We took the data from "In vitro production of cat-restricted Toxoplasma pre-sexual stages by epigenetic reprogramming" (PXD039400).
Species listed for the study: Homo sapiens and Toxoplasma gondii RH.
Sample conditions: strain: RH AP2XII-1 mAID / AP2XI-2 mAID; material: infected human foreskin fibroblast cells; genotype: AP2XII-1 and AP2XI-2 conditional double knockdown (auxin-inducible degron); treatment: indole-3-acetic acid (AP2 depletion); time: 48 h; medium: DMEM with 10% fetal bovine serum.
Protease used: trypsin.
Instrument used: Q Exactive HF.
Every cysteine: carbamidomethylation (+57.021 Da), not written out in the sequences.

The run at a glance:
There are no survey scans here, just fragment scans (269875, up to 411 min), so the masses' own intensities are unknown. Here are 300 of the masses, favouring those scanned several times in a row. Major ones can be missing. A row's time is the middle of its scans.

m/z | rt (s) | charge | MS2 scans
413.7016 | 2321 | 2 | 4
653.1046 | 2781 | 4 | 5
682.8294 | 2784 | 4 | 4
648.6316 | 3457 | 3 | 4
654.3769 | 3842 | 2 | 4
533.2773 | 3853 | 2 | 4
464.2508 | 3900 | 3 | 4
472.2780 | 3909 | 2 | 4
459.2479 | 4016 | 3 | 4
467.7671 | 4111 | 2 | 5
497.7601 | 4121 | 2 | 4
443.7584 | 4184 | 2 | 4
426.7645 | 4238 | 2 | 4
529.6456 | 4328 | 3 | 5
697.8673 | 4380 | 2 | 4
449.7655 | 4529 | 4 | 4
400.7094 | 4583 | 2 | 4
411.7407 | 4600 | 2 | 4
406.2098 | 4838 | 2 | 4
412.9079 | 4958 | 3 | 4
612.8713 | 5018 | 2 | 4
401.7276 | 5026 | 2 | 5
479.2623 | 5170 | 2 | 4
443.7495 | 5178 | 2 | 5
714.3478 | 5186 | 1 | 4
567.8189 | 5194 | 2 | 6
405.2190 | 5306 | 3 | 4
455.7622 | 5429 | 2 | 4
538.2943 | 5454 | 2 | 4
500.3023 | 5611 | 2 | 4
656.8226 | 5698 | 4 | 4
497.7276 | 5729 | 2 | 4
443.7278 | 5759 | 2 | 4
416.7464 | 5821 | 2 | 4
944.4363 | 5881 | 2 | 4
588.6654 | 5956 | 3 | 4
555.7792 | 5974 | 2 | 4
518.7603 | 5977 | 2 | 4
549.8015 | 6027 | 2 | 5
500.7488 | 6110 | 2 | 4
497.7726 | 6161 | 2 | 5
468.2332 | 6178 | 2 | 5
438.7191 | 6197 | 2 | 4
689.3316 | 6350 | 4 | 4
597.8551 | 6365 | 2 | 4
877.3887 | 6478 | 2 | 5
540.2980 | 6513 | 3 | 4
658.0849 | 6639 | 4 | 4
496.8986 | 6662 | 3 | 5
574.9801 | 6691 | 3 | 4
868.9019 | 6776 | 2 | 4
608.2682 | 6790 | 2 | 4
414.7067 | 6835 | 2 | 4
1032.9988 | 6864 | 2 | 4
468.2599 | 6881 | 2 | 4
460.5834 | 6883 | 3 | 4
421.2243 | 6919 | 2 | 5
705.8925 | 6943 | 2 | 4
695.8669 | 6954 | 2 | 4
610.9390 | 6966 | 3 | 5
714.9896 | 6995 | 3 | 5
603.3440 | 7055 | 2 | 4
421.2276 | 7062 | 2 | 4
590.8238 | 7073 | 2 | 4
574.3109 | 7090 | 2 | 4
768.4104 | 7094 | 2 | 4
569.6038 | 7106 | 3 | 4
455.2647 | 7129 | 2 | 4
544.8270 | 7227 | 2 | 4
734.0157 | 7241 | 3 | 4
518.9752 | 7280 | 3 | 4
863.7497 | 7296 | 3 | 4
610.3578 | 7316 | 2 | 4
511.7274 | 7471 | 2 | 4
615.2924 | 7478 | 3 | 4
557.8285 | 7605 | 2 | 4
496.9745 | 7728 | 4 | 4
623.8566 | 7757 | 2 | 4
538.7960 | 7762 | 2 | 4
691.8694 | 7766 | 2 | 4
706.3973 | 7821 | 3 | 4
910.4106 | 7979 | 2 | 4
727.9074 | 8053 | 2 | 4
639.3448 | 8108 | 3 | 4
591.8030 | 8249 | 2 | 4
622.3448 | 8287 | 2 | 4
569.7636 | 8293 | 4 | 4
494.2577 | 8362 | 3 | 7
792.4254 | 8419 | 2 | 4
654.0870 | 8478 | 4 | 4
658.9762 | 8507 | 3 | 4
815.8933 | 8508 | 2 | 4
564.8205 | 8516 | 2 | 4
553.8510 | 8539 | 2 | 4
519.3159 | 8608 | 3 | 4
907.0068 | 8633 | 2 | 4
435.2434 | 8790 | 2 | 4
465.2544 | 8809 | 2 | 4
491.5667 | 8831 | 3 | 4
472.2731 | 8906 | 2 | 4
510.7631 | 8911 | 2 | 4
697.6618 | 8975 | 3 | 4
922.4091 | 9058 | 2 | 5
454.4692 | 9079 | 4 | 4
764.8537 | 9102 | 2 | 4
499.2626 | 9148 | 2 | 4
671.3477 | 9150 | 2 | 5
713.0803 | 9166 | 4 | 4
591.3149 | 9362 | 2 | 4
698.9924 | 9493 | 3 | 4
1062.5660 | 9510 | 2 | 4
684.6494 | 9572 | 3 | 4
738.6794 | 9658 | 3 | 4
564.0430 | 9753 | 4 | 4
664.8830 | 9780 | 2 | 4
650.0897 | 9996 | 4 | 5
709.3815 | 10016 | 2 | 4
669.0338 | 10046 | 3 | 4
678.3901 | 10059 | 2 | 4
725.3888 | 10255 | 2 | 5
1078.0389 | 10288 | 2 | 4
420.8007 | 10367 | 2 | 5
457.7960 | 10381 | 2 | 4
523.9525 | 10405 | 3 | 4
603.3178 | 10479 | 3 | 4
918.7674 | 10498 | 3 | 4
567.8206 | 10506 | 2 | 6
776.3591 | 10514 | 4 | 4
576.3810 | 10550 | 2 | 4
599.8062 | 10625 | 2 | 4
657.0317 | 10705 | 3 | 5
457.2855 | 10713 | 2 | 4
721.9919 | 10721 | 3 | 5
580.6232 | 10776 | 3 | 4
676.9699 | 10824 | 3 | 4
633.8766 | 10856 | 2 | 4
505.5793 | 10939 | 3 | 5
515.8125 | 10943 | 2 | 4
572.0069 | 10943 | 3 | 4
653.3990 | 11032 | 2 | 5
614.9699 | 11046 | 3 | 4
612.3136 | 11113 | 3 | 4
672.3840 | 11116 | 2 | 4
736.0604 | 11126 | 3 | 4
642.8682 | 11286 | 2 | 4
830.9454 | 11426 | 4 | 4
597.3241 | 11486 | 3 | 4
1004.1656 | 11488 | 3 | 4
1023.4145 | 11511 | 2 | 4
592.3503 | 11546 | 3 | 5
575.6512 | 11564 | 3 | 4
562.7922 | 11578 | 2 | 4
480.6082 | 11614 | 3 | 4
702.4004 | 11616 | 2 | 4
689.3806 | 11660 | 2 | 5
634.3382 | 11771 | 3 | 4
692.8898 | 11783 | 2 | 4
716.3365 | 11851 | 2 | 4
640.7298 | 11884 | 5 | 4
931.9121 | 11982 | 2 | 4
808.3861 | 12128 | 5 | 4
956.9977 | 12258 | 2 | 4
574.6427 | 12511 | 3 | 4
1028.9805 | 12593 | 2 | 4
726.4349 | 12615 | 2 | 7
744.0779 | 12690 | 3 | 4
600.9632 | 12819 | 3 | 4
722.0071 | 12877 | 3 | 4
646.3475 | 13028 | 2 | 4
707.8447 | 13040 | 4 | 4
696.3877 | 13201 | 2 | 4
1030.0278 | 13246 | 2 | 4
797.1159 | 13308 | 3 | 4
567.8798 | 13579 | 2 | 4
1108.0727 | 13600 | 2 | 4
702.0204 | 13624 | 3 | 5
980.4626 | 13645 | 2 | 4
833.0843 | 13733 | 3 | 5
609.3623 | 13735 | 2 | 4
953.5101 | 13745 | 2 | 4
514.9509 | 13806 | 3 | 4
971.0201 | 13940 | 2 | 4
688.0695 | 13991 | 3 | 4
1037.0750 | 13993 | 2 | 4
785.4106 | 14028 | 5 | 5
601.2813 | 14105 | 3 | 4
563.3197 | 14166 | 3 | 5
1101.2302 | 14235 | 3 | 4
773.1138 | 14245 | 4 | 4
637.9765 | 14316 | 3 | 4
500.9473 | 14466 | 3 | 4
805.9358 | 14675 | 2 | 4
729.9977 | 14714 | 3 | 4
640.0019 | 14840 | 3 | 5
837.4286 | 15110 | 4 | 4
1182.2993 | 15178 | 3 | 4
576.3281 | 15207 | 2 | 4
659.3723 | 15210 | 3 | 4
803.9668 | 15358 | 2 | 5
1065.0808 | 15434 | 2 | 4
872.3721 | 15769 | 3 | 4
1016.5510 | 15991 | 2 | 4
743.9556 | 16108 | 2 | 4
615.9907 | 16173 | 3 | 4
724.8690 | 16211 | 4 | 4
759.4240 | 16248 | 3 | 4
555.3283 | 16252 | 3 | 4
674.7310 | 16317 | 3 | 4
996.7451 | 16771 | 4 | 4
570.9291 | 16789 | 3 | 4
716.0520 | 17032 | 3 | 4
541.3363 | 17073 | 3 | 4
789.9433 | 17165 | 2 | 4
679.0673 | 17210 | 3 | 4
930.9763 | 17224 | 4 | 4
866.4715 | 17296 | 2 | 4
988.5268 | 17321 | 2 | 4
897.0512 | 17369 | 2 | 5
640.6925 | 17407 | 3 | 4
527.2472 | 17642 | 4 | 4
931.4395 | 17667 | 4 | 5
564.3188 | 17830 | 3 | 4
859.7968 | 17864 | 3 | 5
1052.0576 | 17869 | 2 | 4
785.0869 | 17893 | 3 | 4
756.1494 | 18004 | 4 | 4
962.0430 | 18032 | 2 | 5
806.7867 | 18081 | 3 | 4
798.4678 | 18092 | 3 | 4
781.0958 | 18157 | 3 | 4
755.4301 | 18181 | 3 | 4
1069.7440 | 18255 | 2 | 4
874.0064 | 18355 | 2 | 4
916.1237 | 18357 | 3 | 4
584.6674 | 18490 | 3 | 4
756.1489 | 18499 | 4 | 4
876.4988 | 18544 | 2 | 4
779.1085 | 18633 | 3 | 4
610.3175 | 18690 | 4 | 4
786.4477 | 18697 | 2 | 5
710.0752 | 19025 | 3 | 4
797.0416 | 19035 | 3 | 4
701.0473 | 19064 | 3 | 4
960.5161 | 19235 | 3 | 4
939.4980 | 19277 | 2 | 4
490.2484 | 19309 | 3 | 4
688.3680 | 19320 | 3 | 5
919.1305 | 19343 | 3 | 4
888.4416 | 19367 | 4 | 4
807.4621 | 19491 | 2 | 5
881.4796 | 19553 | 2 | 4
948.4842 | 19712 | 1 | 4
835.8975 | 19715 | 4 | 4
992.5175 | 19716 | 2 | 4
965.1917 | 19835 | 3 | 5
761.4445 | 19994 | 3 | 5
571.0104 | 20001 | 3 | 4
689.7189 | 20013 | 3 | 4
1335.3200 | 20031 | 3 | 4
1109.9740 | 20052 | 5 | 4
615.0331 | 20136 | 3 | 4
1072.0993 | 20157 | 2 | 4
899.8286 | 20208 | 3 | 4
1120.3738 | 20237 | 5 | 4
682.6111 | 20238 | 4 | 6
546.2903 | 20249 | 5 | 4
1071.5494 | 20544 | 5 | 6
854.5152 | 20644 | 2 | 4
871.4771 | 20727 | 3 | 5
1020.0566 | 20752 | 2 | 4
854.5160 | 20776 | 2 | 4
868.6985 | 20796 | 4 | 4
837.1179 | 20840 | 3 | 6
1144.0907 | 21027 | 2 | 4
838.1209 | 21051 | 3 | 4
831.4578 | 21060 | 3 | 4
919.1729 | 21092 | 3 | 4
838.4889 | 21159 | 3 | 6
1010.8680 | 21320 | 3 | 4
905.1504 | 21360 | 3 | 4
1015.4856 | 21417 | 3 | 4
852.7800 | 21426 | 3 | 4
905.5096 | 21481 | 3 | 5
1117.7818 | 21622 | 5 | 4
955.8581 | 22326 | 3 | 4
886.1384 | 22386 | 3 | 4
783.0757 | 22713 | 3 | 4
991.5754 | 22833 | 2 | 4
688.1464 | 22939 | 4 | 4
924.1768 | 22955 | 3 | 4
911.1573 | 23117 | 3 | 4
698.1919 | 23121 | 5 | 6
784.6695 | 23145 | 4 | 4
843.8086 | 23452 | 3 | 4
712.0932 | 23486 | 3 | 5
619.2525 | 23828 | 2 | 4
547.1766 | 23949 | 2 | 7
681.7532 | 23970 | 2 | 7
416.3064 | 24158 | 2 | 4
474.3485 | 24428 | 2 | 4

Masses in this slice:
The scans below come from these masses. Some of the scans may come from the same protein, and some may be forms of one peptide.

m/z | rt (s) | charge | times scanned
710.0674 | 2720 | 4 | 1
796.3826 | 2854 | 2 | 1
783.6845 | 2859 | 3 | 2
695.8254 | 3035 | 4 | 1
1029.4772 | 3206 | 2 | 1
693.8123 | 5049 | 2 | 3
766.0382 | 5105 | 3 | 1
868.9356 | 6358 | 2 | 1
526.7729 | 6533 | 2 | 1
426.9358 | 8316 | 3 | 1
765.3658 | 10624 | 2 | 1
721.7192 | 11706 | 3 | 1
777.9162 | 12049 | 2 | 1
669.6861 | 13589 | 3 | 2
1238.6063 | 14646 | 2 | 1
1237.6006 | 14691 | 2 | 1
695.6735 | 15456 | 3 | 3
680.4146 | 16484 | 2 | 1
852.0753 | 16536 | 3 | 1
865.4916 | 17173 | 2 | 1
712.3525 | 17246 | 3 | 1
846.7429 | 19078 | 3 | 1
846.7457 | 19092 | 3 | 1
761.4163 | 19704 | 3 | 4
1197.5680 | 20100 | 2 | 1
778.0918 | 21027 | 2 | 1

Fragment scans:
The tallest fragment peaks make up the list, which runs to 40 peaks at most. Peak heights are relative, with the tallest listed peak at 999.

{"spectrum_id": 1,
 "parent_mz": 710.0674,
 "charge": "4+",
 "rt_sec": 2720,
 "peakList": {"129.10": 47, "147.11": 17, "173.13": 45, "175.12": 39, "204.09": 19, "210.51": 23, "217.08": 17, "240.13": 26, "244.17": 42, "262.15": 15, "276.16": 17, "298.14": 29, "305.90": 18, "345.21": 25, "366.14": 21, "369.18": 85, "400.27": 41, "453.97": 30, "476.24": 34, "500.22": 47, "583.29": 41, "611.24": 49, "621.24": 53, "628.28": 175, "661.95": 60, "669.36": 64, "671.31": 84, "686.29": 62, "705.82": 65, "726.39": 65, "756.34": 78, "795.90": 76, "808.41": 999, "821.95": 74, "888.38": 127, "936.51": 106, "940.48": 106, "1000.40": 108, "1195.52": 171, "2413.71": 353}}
Ranking:
  PAEAMQGAEDNAQNSEEEKPQAHAER 90%
Fragment matches: 808.41 (y7); 628.28 (b6); 888.38 (b25+++); 1000.40 (b10); 936.51 (y8); 369.18 (b4); 756.34 (b8); 705.82 (y12++); 500.22 (b5); 583.29 (y5); 175.12 (y1); 298.14 (b3); 217.08 (int(SE))

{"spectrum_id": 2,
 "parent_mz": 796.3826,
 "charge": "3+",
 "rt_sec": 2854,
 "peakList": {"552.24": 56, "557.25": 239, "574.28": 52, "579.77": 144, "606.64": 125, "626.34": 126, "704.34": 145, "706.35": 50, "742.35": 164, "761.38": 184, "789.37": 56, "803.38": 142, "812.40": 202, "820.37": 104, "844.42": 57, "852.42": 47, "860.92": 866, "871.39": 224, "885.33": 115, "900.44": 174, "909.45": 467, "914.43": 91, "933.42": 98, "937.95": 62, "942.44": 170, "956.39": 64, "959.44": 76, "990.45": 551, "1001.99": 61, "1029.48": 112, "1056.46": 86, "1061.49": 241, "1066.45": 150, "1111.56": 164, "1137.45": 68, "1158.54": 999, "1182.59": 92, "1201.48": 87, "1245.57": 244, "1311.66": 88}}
Ranking:
  ATPDAGGPPPDTGAAGNTNVHAAATR 90%
Fragment matches: 1158.54 (y25++); 860.92 (y18++); 909.45 (y19++); 812.40 (y17++); 900.44 (y19-H2O++); 1111.56 (y11); 803.38 (y17-H2O++); 626.34 (y6); 1182.59 (y12); 937.95 (y20++); 1001.99 (y22++); 552.24 (b7-H2O); 706.35 (y15++); 852.42 (y18-NH3++)
Likely interfering peptide: RGNGEVEEANGAASSASDEEMM[Oxidation]K, 3+, precursor 795.67. Ions: 742.35 (b7); 871.39 (b8); 885.33 (y7); 1056.46 (b10)

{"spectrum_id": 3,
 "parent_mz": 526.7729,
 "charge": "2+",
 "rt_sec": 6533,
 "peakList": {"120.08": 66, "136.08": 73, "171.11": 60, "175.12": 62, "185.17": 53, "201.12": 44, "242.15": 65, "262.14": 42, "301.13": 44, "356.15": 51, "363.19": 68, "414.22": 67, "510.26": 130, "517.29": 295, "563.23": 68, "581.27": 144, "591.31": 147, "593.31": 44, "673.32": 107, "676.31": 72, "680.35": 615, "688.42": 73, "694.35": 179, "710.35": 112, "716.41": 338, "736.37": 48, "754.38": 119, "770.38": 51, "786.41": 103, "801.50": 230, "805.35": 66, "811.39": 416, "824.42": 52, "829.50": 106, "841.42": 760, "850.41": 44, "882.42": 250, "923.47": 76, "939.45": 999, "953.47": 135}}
Ranking:
  LGAMYWVGR 99%
Fragment matches: 939.45 (y8); 680.35 (y5); 811.39 (y6); 517.29 (y4); 882.42 (y7); 136.08 (Imm-Y); 242.15 (b3); 175.12 (y1); 171.11 (b2)

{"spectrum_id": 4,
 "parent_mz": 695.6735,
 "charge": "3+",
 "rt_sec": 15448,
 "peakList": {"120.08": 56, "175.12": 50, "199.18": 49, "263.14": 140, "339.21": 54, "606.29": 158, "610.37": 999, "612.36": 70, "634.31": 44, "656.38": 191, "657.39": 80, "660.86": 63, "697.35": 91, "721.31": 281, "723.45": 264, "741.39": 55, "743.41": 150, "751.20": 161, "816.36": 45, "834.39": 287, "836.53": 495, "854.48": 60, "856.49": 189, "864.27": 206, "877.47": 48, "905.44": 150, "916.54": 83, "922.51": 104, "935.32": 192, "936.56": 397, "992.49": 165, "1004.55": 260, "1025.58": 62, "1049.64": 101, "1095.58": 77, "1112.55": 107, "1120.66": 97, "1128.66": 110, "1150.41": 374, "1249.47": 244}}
Ranking:
  SSEPNASASRPVEDETPRR 20%
  KM[Oxidation]TQFAAQSM[Oxidation]VSSLSSPPR 15%
Fragment matches for the first candidate: 741.39 (y13-H2O++); 175.12 (y1)

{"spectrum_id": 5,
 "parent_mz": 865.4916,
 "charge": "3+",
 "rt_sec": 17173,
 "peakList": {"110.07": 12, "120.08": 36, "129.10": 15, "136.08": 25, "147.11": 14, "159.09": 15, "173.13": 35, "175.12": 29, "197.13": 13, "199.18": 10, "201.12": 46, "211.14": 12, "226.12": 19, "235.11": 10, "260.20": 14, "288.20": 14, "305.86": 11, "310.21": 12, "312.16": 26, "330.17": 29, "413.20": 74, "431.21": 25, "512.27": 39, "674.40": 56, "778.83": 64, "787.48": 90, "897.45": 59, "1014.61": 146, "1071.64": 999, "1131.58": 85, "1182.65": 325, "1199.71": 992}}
Ranking: unknown

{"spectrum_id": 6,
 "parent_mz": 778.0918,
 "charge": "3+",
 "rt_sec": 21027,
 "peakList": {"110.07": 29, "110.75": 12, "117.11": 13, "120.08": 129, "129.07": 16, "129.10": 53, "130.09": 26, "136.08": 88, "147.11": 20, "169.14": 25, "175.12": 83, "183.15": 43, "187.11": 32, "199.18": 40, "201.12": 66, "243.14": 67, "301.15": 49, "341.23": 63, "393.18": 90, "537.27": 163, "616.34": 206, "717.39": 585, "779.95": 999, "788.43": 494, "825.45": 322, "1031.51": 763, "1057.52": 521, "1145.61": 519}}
Ranking:
  YTQAIVVLTQALNEATQAELR 90%
Fragment matches: 1031.51 (y9); 717.39 (y6); 788.43 (y7); 616.34 (y5); 393.18 (b3); 136.08 (Imm-Y); 175.12 (y1); 243.14 (int(EL))

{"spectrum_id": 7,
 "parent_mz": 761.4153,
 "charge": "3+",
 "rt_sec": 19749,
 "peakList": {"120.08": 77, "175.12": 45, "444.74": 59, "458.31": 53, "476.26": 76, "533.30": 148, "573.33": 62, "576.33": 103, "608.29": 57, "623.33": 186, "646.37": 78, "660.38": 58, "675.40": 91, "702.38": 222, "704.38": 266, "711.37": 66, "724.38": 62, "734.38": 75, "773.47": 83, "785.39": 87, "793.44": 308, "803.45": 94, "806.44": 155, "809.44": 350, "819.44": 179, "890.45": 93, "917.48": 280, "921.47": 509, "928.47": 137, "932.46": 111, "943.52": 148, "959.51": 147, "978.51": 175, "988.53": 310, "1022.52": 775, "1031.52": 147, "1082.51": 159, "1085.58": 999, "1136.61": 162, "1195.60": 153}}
Ranking:
  AVPLHQFPVSALTDMVNTLTK 90%
Fragment matches: 1022.52 (y9); 921.47 (y8); 793.44 (b7); 623.33 (int(PLHQF)); 806.44 (y7); 576.33 (y5); 675.40 (y6); 646.37 (b6); 120.08 (Imm-F); 476.26 (int(PLHQ))

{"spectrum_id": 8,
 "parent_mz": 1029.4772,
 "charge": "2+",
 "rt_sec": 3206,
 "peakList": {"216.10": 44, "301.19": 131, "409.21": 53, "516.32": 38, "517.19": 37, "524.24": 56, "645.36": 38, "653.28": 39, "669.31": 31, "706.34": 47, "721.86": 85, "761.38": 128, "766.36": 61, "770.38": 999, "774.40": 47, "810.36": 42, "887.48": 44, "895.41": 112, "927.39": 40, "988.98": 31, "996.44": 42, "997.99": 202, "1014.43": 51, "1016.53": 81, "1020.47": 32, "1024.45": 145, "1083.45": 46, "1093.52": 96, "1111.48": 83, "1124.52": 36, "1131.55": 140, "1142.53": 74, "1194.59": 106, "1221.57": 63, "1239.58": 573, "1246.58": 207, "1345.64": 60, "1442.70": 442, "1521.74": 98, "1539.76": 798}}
Ranking: no peptide assigned
Several fragments fit a peptide of similar m/z: TNADDPPVDDELEESKPGK, 2+, precursor 1028.48. Ions: 216.10 (b2); 301.19 (y3); 516.32 (y5); 517.19 (b5); 645.36 (y6); 774.40 (y7); 810.36 (b8); 887.48 (y8); 1016.53 (y9); 1131.55 (y10); 1246.58 (y11); 1442.70 (y13); 1539.76 (y14)

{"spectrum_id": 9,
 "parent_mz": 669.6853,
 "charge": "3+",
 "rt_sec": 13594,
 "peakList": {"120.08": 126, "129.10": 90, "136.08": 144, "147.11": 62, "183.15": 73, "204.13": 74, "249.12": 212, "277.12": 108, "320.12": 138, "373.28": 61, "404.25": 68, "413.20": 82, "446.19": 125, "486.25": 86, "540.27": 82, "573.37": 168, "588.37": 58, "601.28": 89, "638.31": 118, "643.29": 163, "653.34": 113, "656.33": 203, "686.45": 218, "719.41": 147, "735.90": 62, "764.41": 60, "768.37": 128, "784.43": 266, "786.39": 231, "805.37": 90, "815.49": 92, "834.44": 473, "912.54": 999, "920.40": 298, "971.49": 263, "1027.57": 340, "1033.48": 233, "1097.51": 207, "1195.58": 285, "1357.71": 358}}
Ranking:
  EFYPLSDKDPELAELLK 99%
Fragment matches: 912.54 (y8); 1357.71 (y12); 1027.57 (y9); 784.43 (y14++); 686.45 (y6); 249.12 (a2); 656.33 (int(PLSDKD)); 573.37 (y5); 136.08 (Imm-Y); 120.08 (Imm-F); 446.19 (int(SDKD)); 277.12 (b2); 815.49 (y7); 129.10 (y1-H2O); 413.20 (int(PLSD)); 147.11 (y1); 735.90 (y13++); 373.28 (y3)

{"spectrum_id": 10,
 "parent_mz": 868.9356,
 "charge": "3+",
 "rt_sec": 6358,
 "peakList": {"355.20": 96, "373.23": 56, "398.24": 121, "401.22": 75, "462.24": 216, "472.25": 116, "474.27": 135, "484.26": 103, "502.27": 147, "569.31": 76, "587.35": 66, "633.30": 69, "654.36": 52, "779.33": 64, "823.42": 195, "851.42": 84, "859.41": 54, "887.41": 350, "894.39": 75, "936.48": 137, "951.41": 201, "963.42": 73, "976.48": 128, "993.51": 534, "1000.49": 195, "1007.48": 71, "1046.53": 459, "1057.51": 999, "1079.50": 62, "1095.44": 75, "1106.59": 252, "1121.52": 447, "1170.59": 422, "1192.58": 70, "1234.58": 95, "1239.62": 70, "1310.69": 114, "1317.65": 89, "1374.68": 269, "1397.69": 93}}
Ranking: unidentified

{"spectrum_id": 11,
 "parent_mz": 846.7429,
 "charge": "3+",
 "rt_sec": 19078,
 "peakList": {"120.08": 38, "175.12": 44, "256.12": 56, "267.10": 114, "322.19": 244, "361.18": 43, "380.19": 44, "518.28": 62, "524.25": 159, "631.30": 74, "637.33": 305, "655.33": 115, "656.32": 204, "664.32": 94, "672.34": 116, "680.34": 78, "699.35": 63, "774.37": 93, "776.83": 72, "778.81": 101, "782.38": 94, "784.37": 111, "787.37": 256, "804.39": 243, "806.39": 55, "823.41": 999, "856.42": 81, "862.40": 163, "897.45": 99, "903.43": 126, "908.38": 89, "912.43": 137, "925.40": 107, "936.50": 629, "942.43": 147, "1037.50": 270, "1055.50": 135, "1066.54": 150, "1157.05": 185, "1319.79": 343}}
Ranking:
  QIFFHMPLSEDEQLWLSDFR 90%
Fragment matches: 823.41 (y6); 936.50 (y7); 637.33 (y5); 787.37 (b6-NH3); 322.19 (y2); 804.39 (b6); 656.32 (b5-NH3); 524.25 (y4); 518.28 (b4-H2O); 806.39 (y6-NH3); 175.12 (y1); 120.08 (Imm-F)

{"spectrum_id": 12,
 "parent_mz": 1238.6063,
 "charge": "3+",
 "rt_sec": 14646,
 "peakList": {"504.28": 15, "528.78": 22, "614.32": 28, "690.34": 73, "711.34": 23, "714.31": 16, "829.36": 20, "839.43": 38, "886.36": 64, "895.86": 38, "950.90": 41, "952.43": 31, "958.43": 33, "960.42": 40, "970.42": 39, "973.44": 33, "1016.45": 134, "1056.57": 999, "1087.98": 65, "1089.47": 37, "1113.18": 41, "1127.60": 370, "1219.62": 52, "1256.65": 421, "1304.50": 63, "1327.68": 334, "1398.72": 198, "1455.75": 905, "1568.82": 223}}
Ranking:
  AGEQEGEKEETN[Deamidated]GQAETQLLLGAAEAPGLVGEEISR with an M+2 precursor 70%
  AGEQEGEKEETNGQAETQLLLGAAEAPGLVGEEISR with an M+3 precursor 10%
Fragment matches for the first candidate: 1056.57 (y10); 1455.75 (y15); 1256.65 (y12); 1127.60 (y11); 1327.68 (y13); 1568.82 (y16); 1398.72 (y14); 690.34 (y6); 886.36 (b17-H2O++); 528.78 (y10++); 829.36 (b8); 504.28 (y4)

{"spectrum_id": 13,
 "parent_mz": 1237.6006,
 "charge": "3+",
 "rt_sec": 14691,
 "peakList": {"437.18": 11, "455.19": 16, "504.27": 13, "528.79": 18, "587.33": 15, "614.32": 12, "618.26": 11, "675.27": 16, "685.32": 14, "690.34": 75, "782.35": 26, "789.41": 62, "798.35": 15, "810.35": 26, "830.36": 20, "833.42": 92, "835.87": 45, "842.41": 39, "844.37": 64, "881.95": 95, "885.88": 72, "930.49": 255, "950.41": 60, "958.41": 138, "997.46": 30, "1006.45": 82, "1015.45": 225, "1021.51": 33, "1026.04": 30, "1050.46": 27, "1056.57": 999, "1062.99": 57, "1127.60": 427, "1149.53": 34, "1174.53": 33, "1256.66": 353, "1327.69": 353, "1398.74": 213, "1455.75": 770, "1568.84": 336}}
Ranking:
  AGEQEGEKEETNGQAETQLLLGAAEAPGLVGEEISR 90%
Fragment matches: 1056.57 (y10); 1455.75 (y15); 1127.60 (y11); 1256.66 (y12); 1327.69 (y13); 1568.84 (y16); 1015.45 (b19++); 1398.74 (y14); 958.41 (b9); 1006.45 (b19-H2O++); 690.34 (y6); 885.88 (b17-H2O++); 844.37 (b16++); 789.41 (y7); 950.41 (b18-NH3++); 1062.99 (b20-H2O++); 528.79 (y10++); 504.27 (y4)

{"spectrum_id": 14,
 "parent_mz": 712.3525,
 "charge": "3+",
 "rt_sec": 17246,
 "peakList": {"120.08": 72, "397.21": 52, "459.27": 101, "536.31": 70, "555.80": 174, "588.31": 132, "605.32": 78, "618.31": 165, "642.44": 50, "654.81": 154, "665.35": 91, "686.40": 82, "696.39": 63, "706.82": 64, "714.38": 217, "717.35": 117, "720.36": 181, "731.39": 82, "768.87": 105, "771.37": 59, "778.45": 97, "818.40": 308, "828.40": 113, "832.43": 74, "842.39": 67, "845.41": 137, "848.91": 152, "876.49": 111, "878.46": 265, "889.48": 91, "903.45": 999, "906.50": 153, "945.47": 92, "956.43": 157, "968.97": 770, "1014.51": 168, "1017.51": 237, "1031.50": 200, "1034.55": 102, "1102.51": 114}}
Ranking:
  TPMGIVLDALEQQEEGINR, carrying a sodium ion in place of a proton (+21.982 Da) at an undetermined site 90%
Fragment matches: 903.45 (y16++); 968.97 (y17++); 818.40 (y14++); 956.43 (y8-NH3); 654.81 (y11++); 845.41 (y7); 588.31 (y5); 717.35 (y6); 768.87 (y13++); 459.27 (y4)

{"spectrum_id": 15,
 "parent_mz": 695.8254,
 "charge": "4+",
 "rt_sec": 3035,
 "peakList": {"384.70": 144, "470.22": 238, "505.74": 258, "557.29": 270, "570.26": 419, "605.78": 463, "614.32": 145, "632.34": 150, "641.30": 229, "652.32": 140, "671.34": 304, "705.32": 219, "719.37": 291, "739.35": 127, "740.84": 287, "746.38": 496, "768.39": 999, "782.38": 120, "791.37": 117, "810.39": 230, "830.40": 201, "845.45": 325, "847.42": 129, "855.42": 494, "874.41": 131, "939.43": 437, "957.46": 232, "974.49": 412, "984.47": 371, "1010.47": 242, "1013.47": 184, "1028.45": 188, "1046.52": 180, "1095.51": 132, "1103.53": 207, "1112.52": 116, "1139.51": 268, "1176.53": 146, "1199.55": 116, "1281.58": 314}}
Ranking:
  TRHDAASAEAEAAQATSQESPGGPPESK 99%
Fragment matches: 768.39 (y8); 855.42 (y9); 605.78 (b12++); 939.43 (b9); 570.26 (b11++); 984.47 (y10); 1281.58 (b13); 671.34 (y7); 740.84 (b15++); 557.29 (y5); 1139.51 (b11); 505.74 (b10++); 1010.47 (b10); 470.22 (b9++); 810.39 (b8); 641.30 (b13++); 705.32 (b14++); 614.32 (y6); 384.70 (y8++); 652.32 (b6); 1095.51 (y11-NH3); 739.35 (b7); 791.37 (b16++); 1199.55 (y12); 1112.52 (y11)

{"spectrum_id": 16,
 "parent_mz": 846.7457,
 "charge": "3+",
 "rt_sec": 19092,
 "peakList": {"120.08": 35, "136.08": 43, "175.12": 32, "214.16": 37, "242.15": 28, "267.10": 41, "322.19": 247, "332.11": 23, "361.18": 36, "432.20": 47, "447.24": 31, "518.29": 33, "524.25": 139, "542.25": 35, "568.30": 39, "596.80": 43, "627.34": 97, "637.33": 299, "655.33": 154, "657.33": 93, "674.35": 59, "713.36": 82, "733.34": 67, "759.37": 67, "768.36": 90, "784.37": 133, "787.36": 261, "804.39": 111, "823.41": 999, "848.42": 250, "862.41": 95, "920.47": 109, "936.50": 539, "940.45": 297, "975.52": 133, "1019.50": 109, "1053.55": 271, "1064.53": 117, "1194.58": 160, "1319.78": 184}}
The same precursor as scan 11 and at about the same time. Recurring here: scan 11's b6, y1, y2, y4, y5, y6 and y7.
Ranking:
  QIFFHMPLSEDEQLWLSDFR 90%
Fragment matches: 823.41 (y6); 936.50 (y7); 637.33 (y5); 787.36 (b6-NH3); 322.19 (y2); 524.25 (y4); 804.39 (b6); 432.20 (int(FFH)); 214.16 (a2); 120.08 (Imm-F); 542.25 (int(PLSED)); 175.12 (y1); 242.15 (b2); 332.11 (int(SED))

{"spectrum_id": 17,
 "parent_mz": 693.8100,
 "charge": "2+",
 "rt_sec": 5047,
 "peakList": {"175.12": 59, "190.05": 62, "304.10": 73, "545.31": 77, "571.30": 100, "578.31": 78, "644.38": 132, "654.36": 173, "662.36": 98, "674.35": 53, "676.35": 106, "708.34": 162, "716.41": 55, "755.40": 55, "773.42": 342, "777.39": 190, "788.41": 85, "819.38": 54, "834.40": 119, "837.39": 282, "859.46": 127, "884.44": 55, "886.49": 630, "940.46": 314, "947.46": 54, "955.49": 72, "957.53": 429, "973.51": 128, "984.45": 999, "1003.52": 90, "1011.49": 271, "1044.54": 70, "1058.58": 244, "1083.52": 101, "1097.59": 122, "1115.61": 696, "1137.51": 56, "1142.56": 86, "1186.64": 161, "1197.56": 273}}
Ranking:
  [Acetyl]-M[Oxidation]NVFEQYNQR 99%
Fragment matches: 984.45 (y7); 837.39 (y6); 1197.56 (y9); 708.34 (y5); 1083.52 (y8); 304.10 (b2); 190.05 (b1); 175.12 (y1); 819.38 (y6-H2O)
Likely interfering peptide: ENMAYTVECLR, 2+, precursor 693.31. Ions: 676.35 (y5); 777.39 (y6); 940.46 (y7); 1011.49 (y8)

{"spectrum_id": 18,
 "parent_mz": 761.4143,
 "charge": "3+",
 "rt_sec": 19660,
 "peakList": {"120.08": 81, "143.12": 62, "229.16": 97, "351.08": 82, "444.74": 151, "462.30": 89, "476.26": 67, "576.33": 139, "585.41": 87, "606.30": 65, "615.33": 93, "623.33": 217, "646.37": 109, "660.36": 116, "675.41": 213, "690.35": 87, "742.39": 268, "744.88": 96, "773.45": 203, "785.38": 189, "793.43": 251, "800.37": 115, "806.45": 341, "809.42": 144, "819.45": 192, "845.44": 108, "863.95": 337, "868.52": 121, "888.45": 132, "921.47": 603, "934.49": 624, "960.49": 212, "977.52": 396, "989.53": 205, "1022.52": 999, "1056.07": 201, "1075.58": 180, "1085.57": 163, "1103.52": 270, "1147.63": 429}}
The same precursor as scan 7. Shared peaks include scan 7's b6, b7, y5, y6, y7, y8 and y9.
Ranking:
  AVPLHQFPVSALTDMVNTLTK 90%
Fragment matches: 1022.52 (y9); 921.47 (y8); 1147.63 (b11); 806.45 (y7); 793.43 (b7); 623.33 (int(PLHQF)); 675.41 (y6); 576.33 (y5); 646.37 (b6); 845.44 (b16-NH3++); 462.30 (y4); 120.08 (Imm-F); 476.26 (int(PLHQ)); 143.12 (a2)

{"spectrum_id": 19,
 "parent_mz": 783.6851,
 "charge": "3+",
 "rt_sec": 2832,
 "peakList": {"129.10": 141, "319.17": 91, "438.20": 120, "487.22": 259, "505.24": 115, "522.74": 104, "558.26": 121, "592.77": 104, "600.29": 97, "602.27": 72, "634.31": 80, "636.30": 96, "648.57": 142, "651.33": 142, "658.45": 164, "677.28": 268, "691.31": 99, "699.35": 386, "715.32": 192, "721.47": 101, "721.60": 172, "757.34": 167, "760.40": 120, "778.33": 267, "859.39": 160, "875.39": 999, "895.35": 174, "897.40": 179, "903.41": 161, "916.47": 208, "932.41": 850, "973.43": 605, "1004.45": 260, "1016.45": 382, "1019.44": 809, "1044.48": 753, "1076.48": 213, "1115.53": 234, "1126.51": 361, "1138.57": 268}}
Ranking:
  RPCSVVCGGAASGASGPTGDADSGR 99%
Fragment matches: 875.39 (y9); 932.41 (y10); 1019.44 (y11); 1044.48 (b10); 973.43 (b9); 699.35 (b6); 677.28 (y7); 778.33 (y8); 487.22 (b9++); 1115.53 (b11); 859.39 (b7); 558.26 (b11++); 438.20 (y9++); 505.24 (y5); 592.77 (b12-H2O++); 522.74 (b10++); 600.29 (b5); 319.17 (y3)

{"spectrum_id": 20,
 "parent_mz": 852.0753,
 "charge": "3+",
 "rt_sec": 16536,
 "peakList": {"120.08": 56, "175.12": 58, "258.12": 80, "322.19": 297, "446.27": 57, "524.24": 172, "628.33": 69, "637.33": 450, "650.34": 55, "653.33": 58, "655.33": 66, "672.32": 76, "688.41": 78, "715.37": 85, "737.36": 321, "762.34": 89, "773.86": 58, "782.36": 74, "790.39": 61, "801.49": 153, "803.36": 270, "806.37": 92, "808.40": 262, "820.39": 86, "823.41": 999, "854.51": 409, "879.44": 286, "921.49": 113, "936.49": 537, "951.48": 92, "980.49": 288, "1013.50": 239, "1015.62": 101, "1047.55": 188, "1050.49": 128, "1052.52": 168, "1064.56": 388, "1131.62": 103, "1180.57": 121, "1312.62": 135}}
Compared with scan 16, this peptide measures about 15.99 Da heavier. Shared peaks include that scan's y1, y2, y4, y5, y6 and y7. Shifted by that mass: that scan's b6 to 820.39.
Ranking:
  QIFFHM[Oxidation]PLSEDEQLWLSDFR 90%
Fragment matches: 823.41 (y6); 936.49 (y7); 637.33 (y5); 1064.56 (y8); 322.19 (y2); 803.36 (b6-NH3); 1013.50 (b8-NH3); 524.24 (y4); 1050.49 (b17-H2O++); 820.39 (b6); 672.32 (b11-H2O++); 655.33 (b5-H2O); 175.12 (y1); 120.08 (Imm-F)
Likely interfering peptide: LCYVALDFEQEMATAASSSSLEK, 3+, precursor 850.73. Ions: 650.34 (y6); 808.40 (y8); 879.44 (y9); 980.49 (y10)

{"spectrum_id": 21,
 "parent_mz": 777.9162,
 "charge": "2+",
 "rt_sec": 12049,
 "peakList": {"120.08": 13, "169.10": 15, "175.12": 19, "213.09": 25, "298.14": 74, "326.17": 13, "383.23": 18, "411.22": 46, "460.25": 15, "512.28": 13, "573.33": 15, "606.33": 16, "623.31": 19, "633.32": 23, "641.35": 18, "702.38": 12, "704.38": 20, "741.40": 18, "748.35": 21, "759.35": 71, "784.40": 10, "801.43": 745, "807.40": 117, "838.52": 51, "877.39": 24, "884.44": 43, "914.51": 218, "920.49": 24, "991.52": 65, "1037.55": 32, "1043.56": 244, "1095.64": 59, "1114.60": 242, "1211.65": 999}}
Ranking:
  ETLPAELPMLAVDR 99%
Fragment matches: 1211.65 (y11); 801.43 (y7); 1043.56 (y9); 1114.60 (y10); 914.51 (y8); 298.14 (int(PAE)); 411.22 (int(LPAE)); 213.09 (b2-H2O); 704.38 (y6); 623.31 (b6-H2O); 175.12 (y1); 383.23 (int(TLPA)); 606.33 (y11++); 573.33 (y5); 169.10 (int(PA)); 460.25 (y4); 326.17 (b3-H2O); 784.40 (y7-NH3)

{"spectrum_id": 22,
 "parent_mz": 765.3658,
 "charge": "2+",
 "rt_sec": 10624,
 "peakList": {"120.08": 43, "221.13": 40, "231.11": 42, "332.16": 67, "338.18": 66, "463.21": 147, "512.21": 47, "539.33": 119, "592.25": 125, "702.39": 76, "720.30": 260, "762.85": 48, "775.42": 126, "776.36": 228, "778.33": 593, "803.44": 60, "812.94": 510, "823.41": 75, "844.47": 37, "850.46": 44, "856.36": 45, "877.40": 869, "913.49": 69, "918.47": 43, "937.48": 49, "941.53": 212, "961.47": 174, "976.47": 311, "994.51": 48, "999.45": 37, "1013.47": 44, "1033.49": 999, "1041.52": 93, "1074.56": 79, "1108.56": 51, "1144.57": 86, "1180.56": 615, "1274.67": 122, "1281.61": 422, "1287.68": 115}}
Ranking:
  FTTFGVVWEGACR 99%
Fragment matches: 1033.49 (y9); 877.40 (y7); 1180.56 (y10); 778.33 (y6); 1281.61 (y11); 976.47 (y8); 463.21 (y4); 592.25 (y5); 332.16 (b3-H2O); 120.08 (Imm-F); 231.11 (b2-H2O); 221.13 (a2)

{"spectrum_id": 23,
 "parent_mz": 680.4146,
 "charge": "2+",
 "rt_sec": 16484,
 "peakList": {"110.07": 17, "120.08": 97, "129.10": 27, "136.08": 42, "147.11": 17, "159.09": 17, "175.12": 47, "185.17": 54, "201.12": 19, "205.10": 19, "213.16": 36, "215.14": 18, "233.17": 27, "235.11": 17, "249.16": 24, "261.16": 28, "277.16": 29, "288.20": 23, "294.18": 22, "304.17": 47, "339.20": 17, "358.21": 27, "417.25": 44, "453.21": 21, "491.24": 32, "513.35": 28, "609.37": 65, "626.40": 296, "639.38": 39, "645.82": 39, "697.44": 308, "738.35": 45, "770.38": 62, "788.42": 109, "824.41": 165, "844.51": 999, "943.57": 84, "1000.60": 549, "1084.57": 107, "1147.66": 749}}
Ranking:
  LVFGVFAPQLLR 99%
Fragment matches: 844.51 (y7); 1147.66 (y10); 1000.60 (y9); 697.44 (y6); 626.40 (y5); 120.08 (Imm-F); 943.57 (y8); 609.37 (y5-NH3); 185.17 (a2); 175.12 (y1); 304.17 (int(VFG)); 417.25 (b4); 213.16 (b2); 288.20 (y2); 205.10 (int(FG)); 339.20 (int(PQL))

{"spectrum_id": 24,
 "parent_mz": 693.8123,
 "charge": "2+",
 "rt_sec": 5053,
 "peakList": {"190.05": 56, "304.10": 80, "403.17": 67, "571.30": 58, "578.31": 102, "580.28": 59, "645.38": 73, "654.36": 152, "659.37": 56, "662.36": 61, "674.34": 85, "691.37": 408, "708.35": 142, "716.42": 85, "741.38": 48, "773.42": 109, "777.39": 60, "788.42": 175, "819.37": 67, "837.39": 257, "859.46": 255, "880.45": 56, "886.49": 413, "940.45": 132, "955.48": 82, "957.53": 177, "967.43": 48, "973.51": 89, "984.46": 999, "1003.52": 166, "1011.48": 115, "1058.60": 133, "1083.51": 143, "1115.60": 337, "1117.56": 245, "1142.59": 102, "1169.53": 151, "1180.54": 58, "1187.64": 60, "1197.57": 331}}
Same precursor as scan 17 and at about the same time. Recurring here: scan 17's b1, b2, y5, y6, y7 and y9.
Ranking:
  [Acetyl]-M[Oxidation]NVFEQYNQR 99%
Fragment matches: 984.46 (y7); 1197.57 (y9); 837.39 (y6); 708.35 (y5); 304.10 (b2); 819.37 (y6-H2O); 403.17 (b3); 580.28 (y4); 1180.54 (y9-NH3); 190.05 (b1); 967.43 (y7-NH3)

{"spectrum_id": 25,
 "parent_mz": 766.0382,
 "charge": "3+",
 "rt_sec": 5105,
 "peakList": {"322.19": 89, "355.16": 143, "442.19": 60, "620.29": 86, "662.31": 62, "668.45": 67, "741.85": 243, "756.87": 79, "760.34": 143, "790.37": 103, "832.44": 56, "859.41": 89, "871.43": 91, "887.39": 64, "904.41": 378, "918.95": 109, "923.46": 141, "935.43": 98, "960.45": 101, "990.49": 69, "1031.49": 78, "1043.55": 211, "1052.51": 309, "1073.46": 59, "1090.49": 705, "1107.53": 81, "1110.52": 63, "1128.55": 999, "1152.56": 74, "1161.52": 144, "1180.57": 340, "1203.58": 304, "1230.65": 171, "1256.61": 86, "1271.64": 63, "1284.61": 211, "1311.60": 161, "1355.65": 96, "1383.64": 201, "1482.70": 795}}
Ranking:
  [Acetyl]-SAATSPSGLPEQPATVHADDFR 90%
Fragment matches: 1128.55 (y10); 1482.70 (y13); 741.85 (y13++); 355.16 (b4-H2O); 760.34 (y6); 918.95 (y17++); 960.45 (y8); 859.41 (y7); 322.19 (y2); 620.29 (y11-NH3++); 1256.61 (y11); 1031.49 (y9); 1110.52 (y10-H2O); 442.19 (b5-H2O)

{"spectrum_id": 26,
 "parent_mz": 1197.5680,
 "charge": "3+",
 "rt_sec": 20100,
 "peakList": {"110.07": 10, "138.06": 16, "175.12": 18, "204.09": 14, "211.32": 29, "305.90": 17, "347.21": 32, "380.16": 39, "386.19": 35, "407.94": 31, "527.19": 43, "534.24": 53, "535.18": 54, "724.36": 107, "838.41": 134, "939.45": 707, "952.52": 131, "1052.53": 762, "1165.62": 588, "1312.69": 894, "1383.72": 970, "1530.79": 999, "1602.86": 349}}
Ranking: no confident match
Several fragments fit a peptide of similar m/z: EGAGTM[Oxidation]NDAFAFLLTNFTEATR, 2+, precursor 1197.06. Ions: 175.12 (y1); 347.21 (y3); 724.36 (y6); 838.41 (y7); 939.45 (y8); 1165.62 (y10); 1312.69 (y11); 1383.72 (y12); 1530.79 (y13)

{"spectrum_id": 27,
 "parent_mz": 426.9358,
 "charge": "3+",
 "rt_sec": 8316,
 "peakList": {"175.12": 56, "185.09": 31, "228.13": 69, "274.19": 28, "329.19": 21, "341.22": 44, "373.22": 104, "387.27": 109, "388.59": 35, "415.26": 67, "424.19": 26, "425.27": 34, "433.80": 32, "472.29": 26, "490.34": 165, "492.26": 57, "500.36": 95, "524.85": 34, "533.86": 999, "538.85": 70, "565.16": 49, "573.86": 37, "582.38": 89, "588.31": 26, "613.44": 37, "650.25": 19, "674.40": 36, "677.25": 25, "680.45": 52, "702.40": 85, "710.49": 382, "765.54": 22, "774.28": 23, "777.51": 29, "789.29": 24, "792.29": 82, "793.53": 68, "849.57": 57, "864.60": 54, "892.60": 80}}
Ranking:
  DPSLRPLLIVR 99%
Fragment matches: 533.86 (y9++); 710.49 (y6); 490.34 (y8++); 387.27 (y3); 500.36 (y4); 582.38 (y10++); 849.57 (y7-NH3); 175.12 (y1); 613.44 (y5); 388.59 (y10+++); 524.85 (y9-H2O++); 433.80 (y7++); 185.09 (a2); 274.19 (y2)

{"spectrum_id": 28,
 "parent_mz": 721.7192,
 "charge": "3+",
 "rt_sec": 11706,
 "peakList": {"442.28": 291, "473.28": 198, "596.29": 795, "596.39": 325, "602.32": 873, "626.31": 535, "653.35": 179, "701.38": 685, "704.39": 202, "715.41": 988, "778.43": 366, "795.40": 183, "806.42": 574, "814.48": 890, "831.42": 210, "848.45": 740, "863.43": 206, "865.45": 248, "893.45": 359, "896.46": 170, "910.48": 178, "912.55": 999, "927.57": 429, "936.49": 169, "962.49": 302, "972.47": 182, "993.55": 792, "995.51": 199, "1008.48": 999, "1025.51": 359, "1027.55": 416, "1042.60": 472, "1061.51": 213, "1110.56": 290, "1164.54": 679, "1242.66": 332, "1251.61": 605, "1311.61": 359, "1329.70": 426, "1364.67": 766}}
Ranking:
  REFYPLSDKDPELAELLK 90%
Fragment matches: 912.55 (y8); 1008.48 (b8); 596.29 (b4); 1251.61 (b10); 806.42 (b6); 626.31 (b10++); 778.43 (a6); 893.45 (b7); 831.42 (b14++); 995.51 (y17-NH3++); 653.35 (int(PELAEL))
Likely interfering peptide: KIYDAIEESDFFVCPVAR, 3+, precursor 720.36. Ions: 442.28 (y4); 602.32 (y5); 701.38 (y6); 848.45 (y7); 962.49 (b8); 1164.54 (b10)

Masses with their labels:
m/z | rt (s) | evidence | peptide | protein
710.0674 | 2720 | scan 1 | PAEAMQGAEDNAQNSEEEKPQAHAER | CRAL/TRIO domain-containing protein (A0A7J6KCZ1)
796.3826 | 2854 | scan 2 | ATPDAGGPPPDTGAAGNTNVHAAATR | PHD-finger domain-containing protein (A0A7J6KA16)
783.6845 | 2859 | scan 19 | RPCSVVCGGAASGASGPTGDADSGR | PHD-finger domain-containing protein (A0A7J6KA16)
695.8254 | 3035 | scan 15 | TRHDAASAEAEAAQATSQESPGGPPESK | CRAL/TRIO domain-containing protein (A0A7J6KCZ1)
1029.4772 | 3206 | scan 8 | unknown | -
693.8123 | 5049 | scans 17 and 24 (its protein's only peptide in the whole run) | [Acetyl]-M[Oxidation]NVFEQYNQR | Bax inhibitor-1, putative (B9PLK6) (rests on one peptide)
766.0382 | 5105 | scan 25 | [Acetyl]-SAATSPSGLPEQPATVHADDFR | CRAL/TRIO domain-containing protein (A0A7J6KCZ1)
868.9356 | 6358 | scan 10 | unknown | -
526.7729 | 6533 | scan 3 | LGAMYWVGR | CRAL/TRIO domain-containing protein (A0A7J6KCZ1)
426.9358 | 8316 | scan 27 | DPSLRPLLIVR | CRAL/TRIO domain-containing protein (A0A7J6KCZ1)
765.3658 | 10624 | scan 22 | FTTFGVVWEGACR | CRAL/TRIO domain-containing protein (A0A7J6KCZ1)
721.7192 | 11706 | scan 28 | REFYPLSDKDPELAELLK | CRAL/TRIO domain-containing protein (A0A7J6KCZ1)
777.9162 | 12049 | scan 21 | ETLPAELPMLAVDR | CRAL/TRIO domain-containing protein (A0A7J6KCZ1)
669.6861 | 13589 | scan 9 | EFYPLSDKDPELAELLK | CRAL/TRIO domain-containing protein (A0A7J6KCZ1)
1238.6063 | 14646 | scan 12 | AGEQEGEKEETN[Deamidated]GQAETQLLLGAAEAPGLVGEEISR with an M+2 precursor (uncertain) | CRAL/TRIO domain-containing protein (A0A7J6KCZ1), if the peptide is right
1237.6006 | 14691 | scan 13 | AGEQEGEKEETNGQAETQLLLGAAEAPGLVGEEISR | CRAL/TRIO domain-containing protein (A0A7J6KCZ1)
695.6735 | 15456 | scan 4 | SSEPNASASRPVEDETPRR (only a guess) | -
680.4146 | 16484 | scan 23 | LVFGVFAPQLLR | PHD-finger domain-containing protein (A0A7J6KA16)
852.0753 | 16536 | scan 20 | QIFFHM[Oxidation]PLSEDEQLWLSDFR | CRAL/TRIO domain-containing protein (A0A7J6KCZ1)
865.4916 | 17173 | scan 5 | unknown | -
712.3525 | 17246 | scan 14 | TPMGIVLDALEQQEEGINR and a sodium ion in place of a proton (+21.982 Da), position not fixed by the fragments | ARL6IP5
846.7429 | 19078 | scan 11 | QIFFHMPLSEDEQLWLSDFR | CRAL/TRIO domain-containing protein (A0A7J6KCZ1)
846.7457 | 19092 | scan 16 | QIFFHMPLSEDEQLWLSDFR | CRAL/TRIO domain-containing protein (A0A7J6KCZ1)
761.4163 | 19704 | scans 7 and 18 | AVPLHQFPVSALTDMVNTLTK | CRAL/TRIO domain-containing protein (A0A7J6KCZ1)
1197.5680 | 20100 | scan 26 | unknown | -
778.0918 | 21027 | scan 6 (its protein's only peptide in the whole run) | YTQAIVVLTQALNEATQAELR | WD domain, G-beta repeat-containing protein (V4ZDG6) (rests on one peptide)

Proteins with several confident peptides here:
- Scans 1, 3, 7, 9, 11, 13, 15, 16, 18, 20, 21, 22, 25, 27 and 28: 12 peptides of CRAL/TRIO domain-containing protein (TGRH88_003970, A0A7J6KCZ1, Toxoplasma gondii). These scans cover residues 2-23, 139-158, 207-244, 289-309, 399-425, 550-585, 590-615 and 629-656 of its 683 residues. Scan 12 may belong here too.
- Scans 2, 19 and 23: 3 peptides of PHD-finger domain-containing protein (TGRH88_029970, A0A7J6KA16, Toxoplasma gondii). These scans cover residues 1616-1641, 1657-1668 and 2828-2852 of its 4534 residues.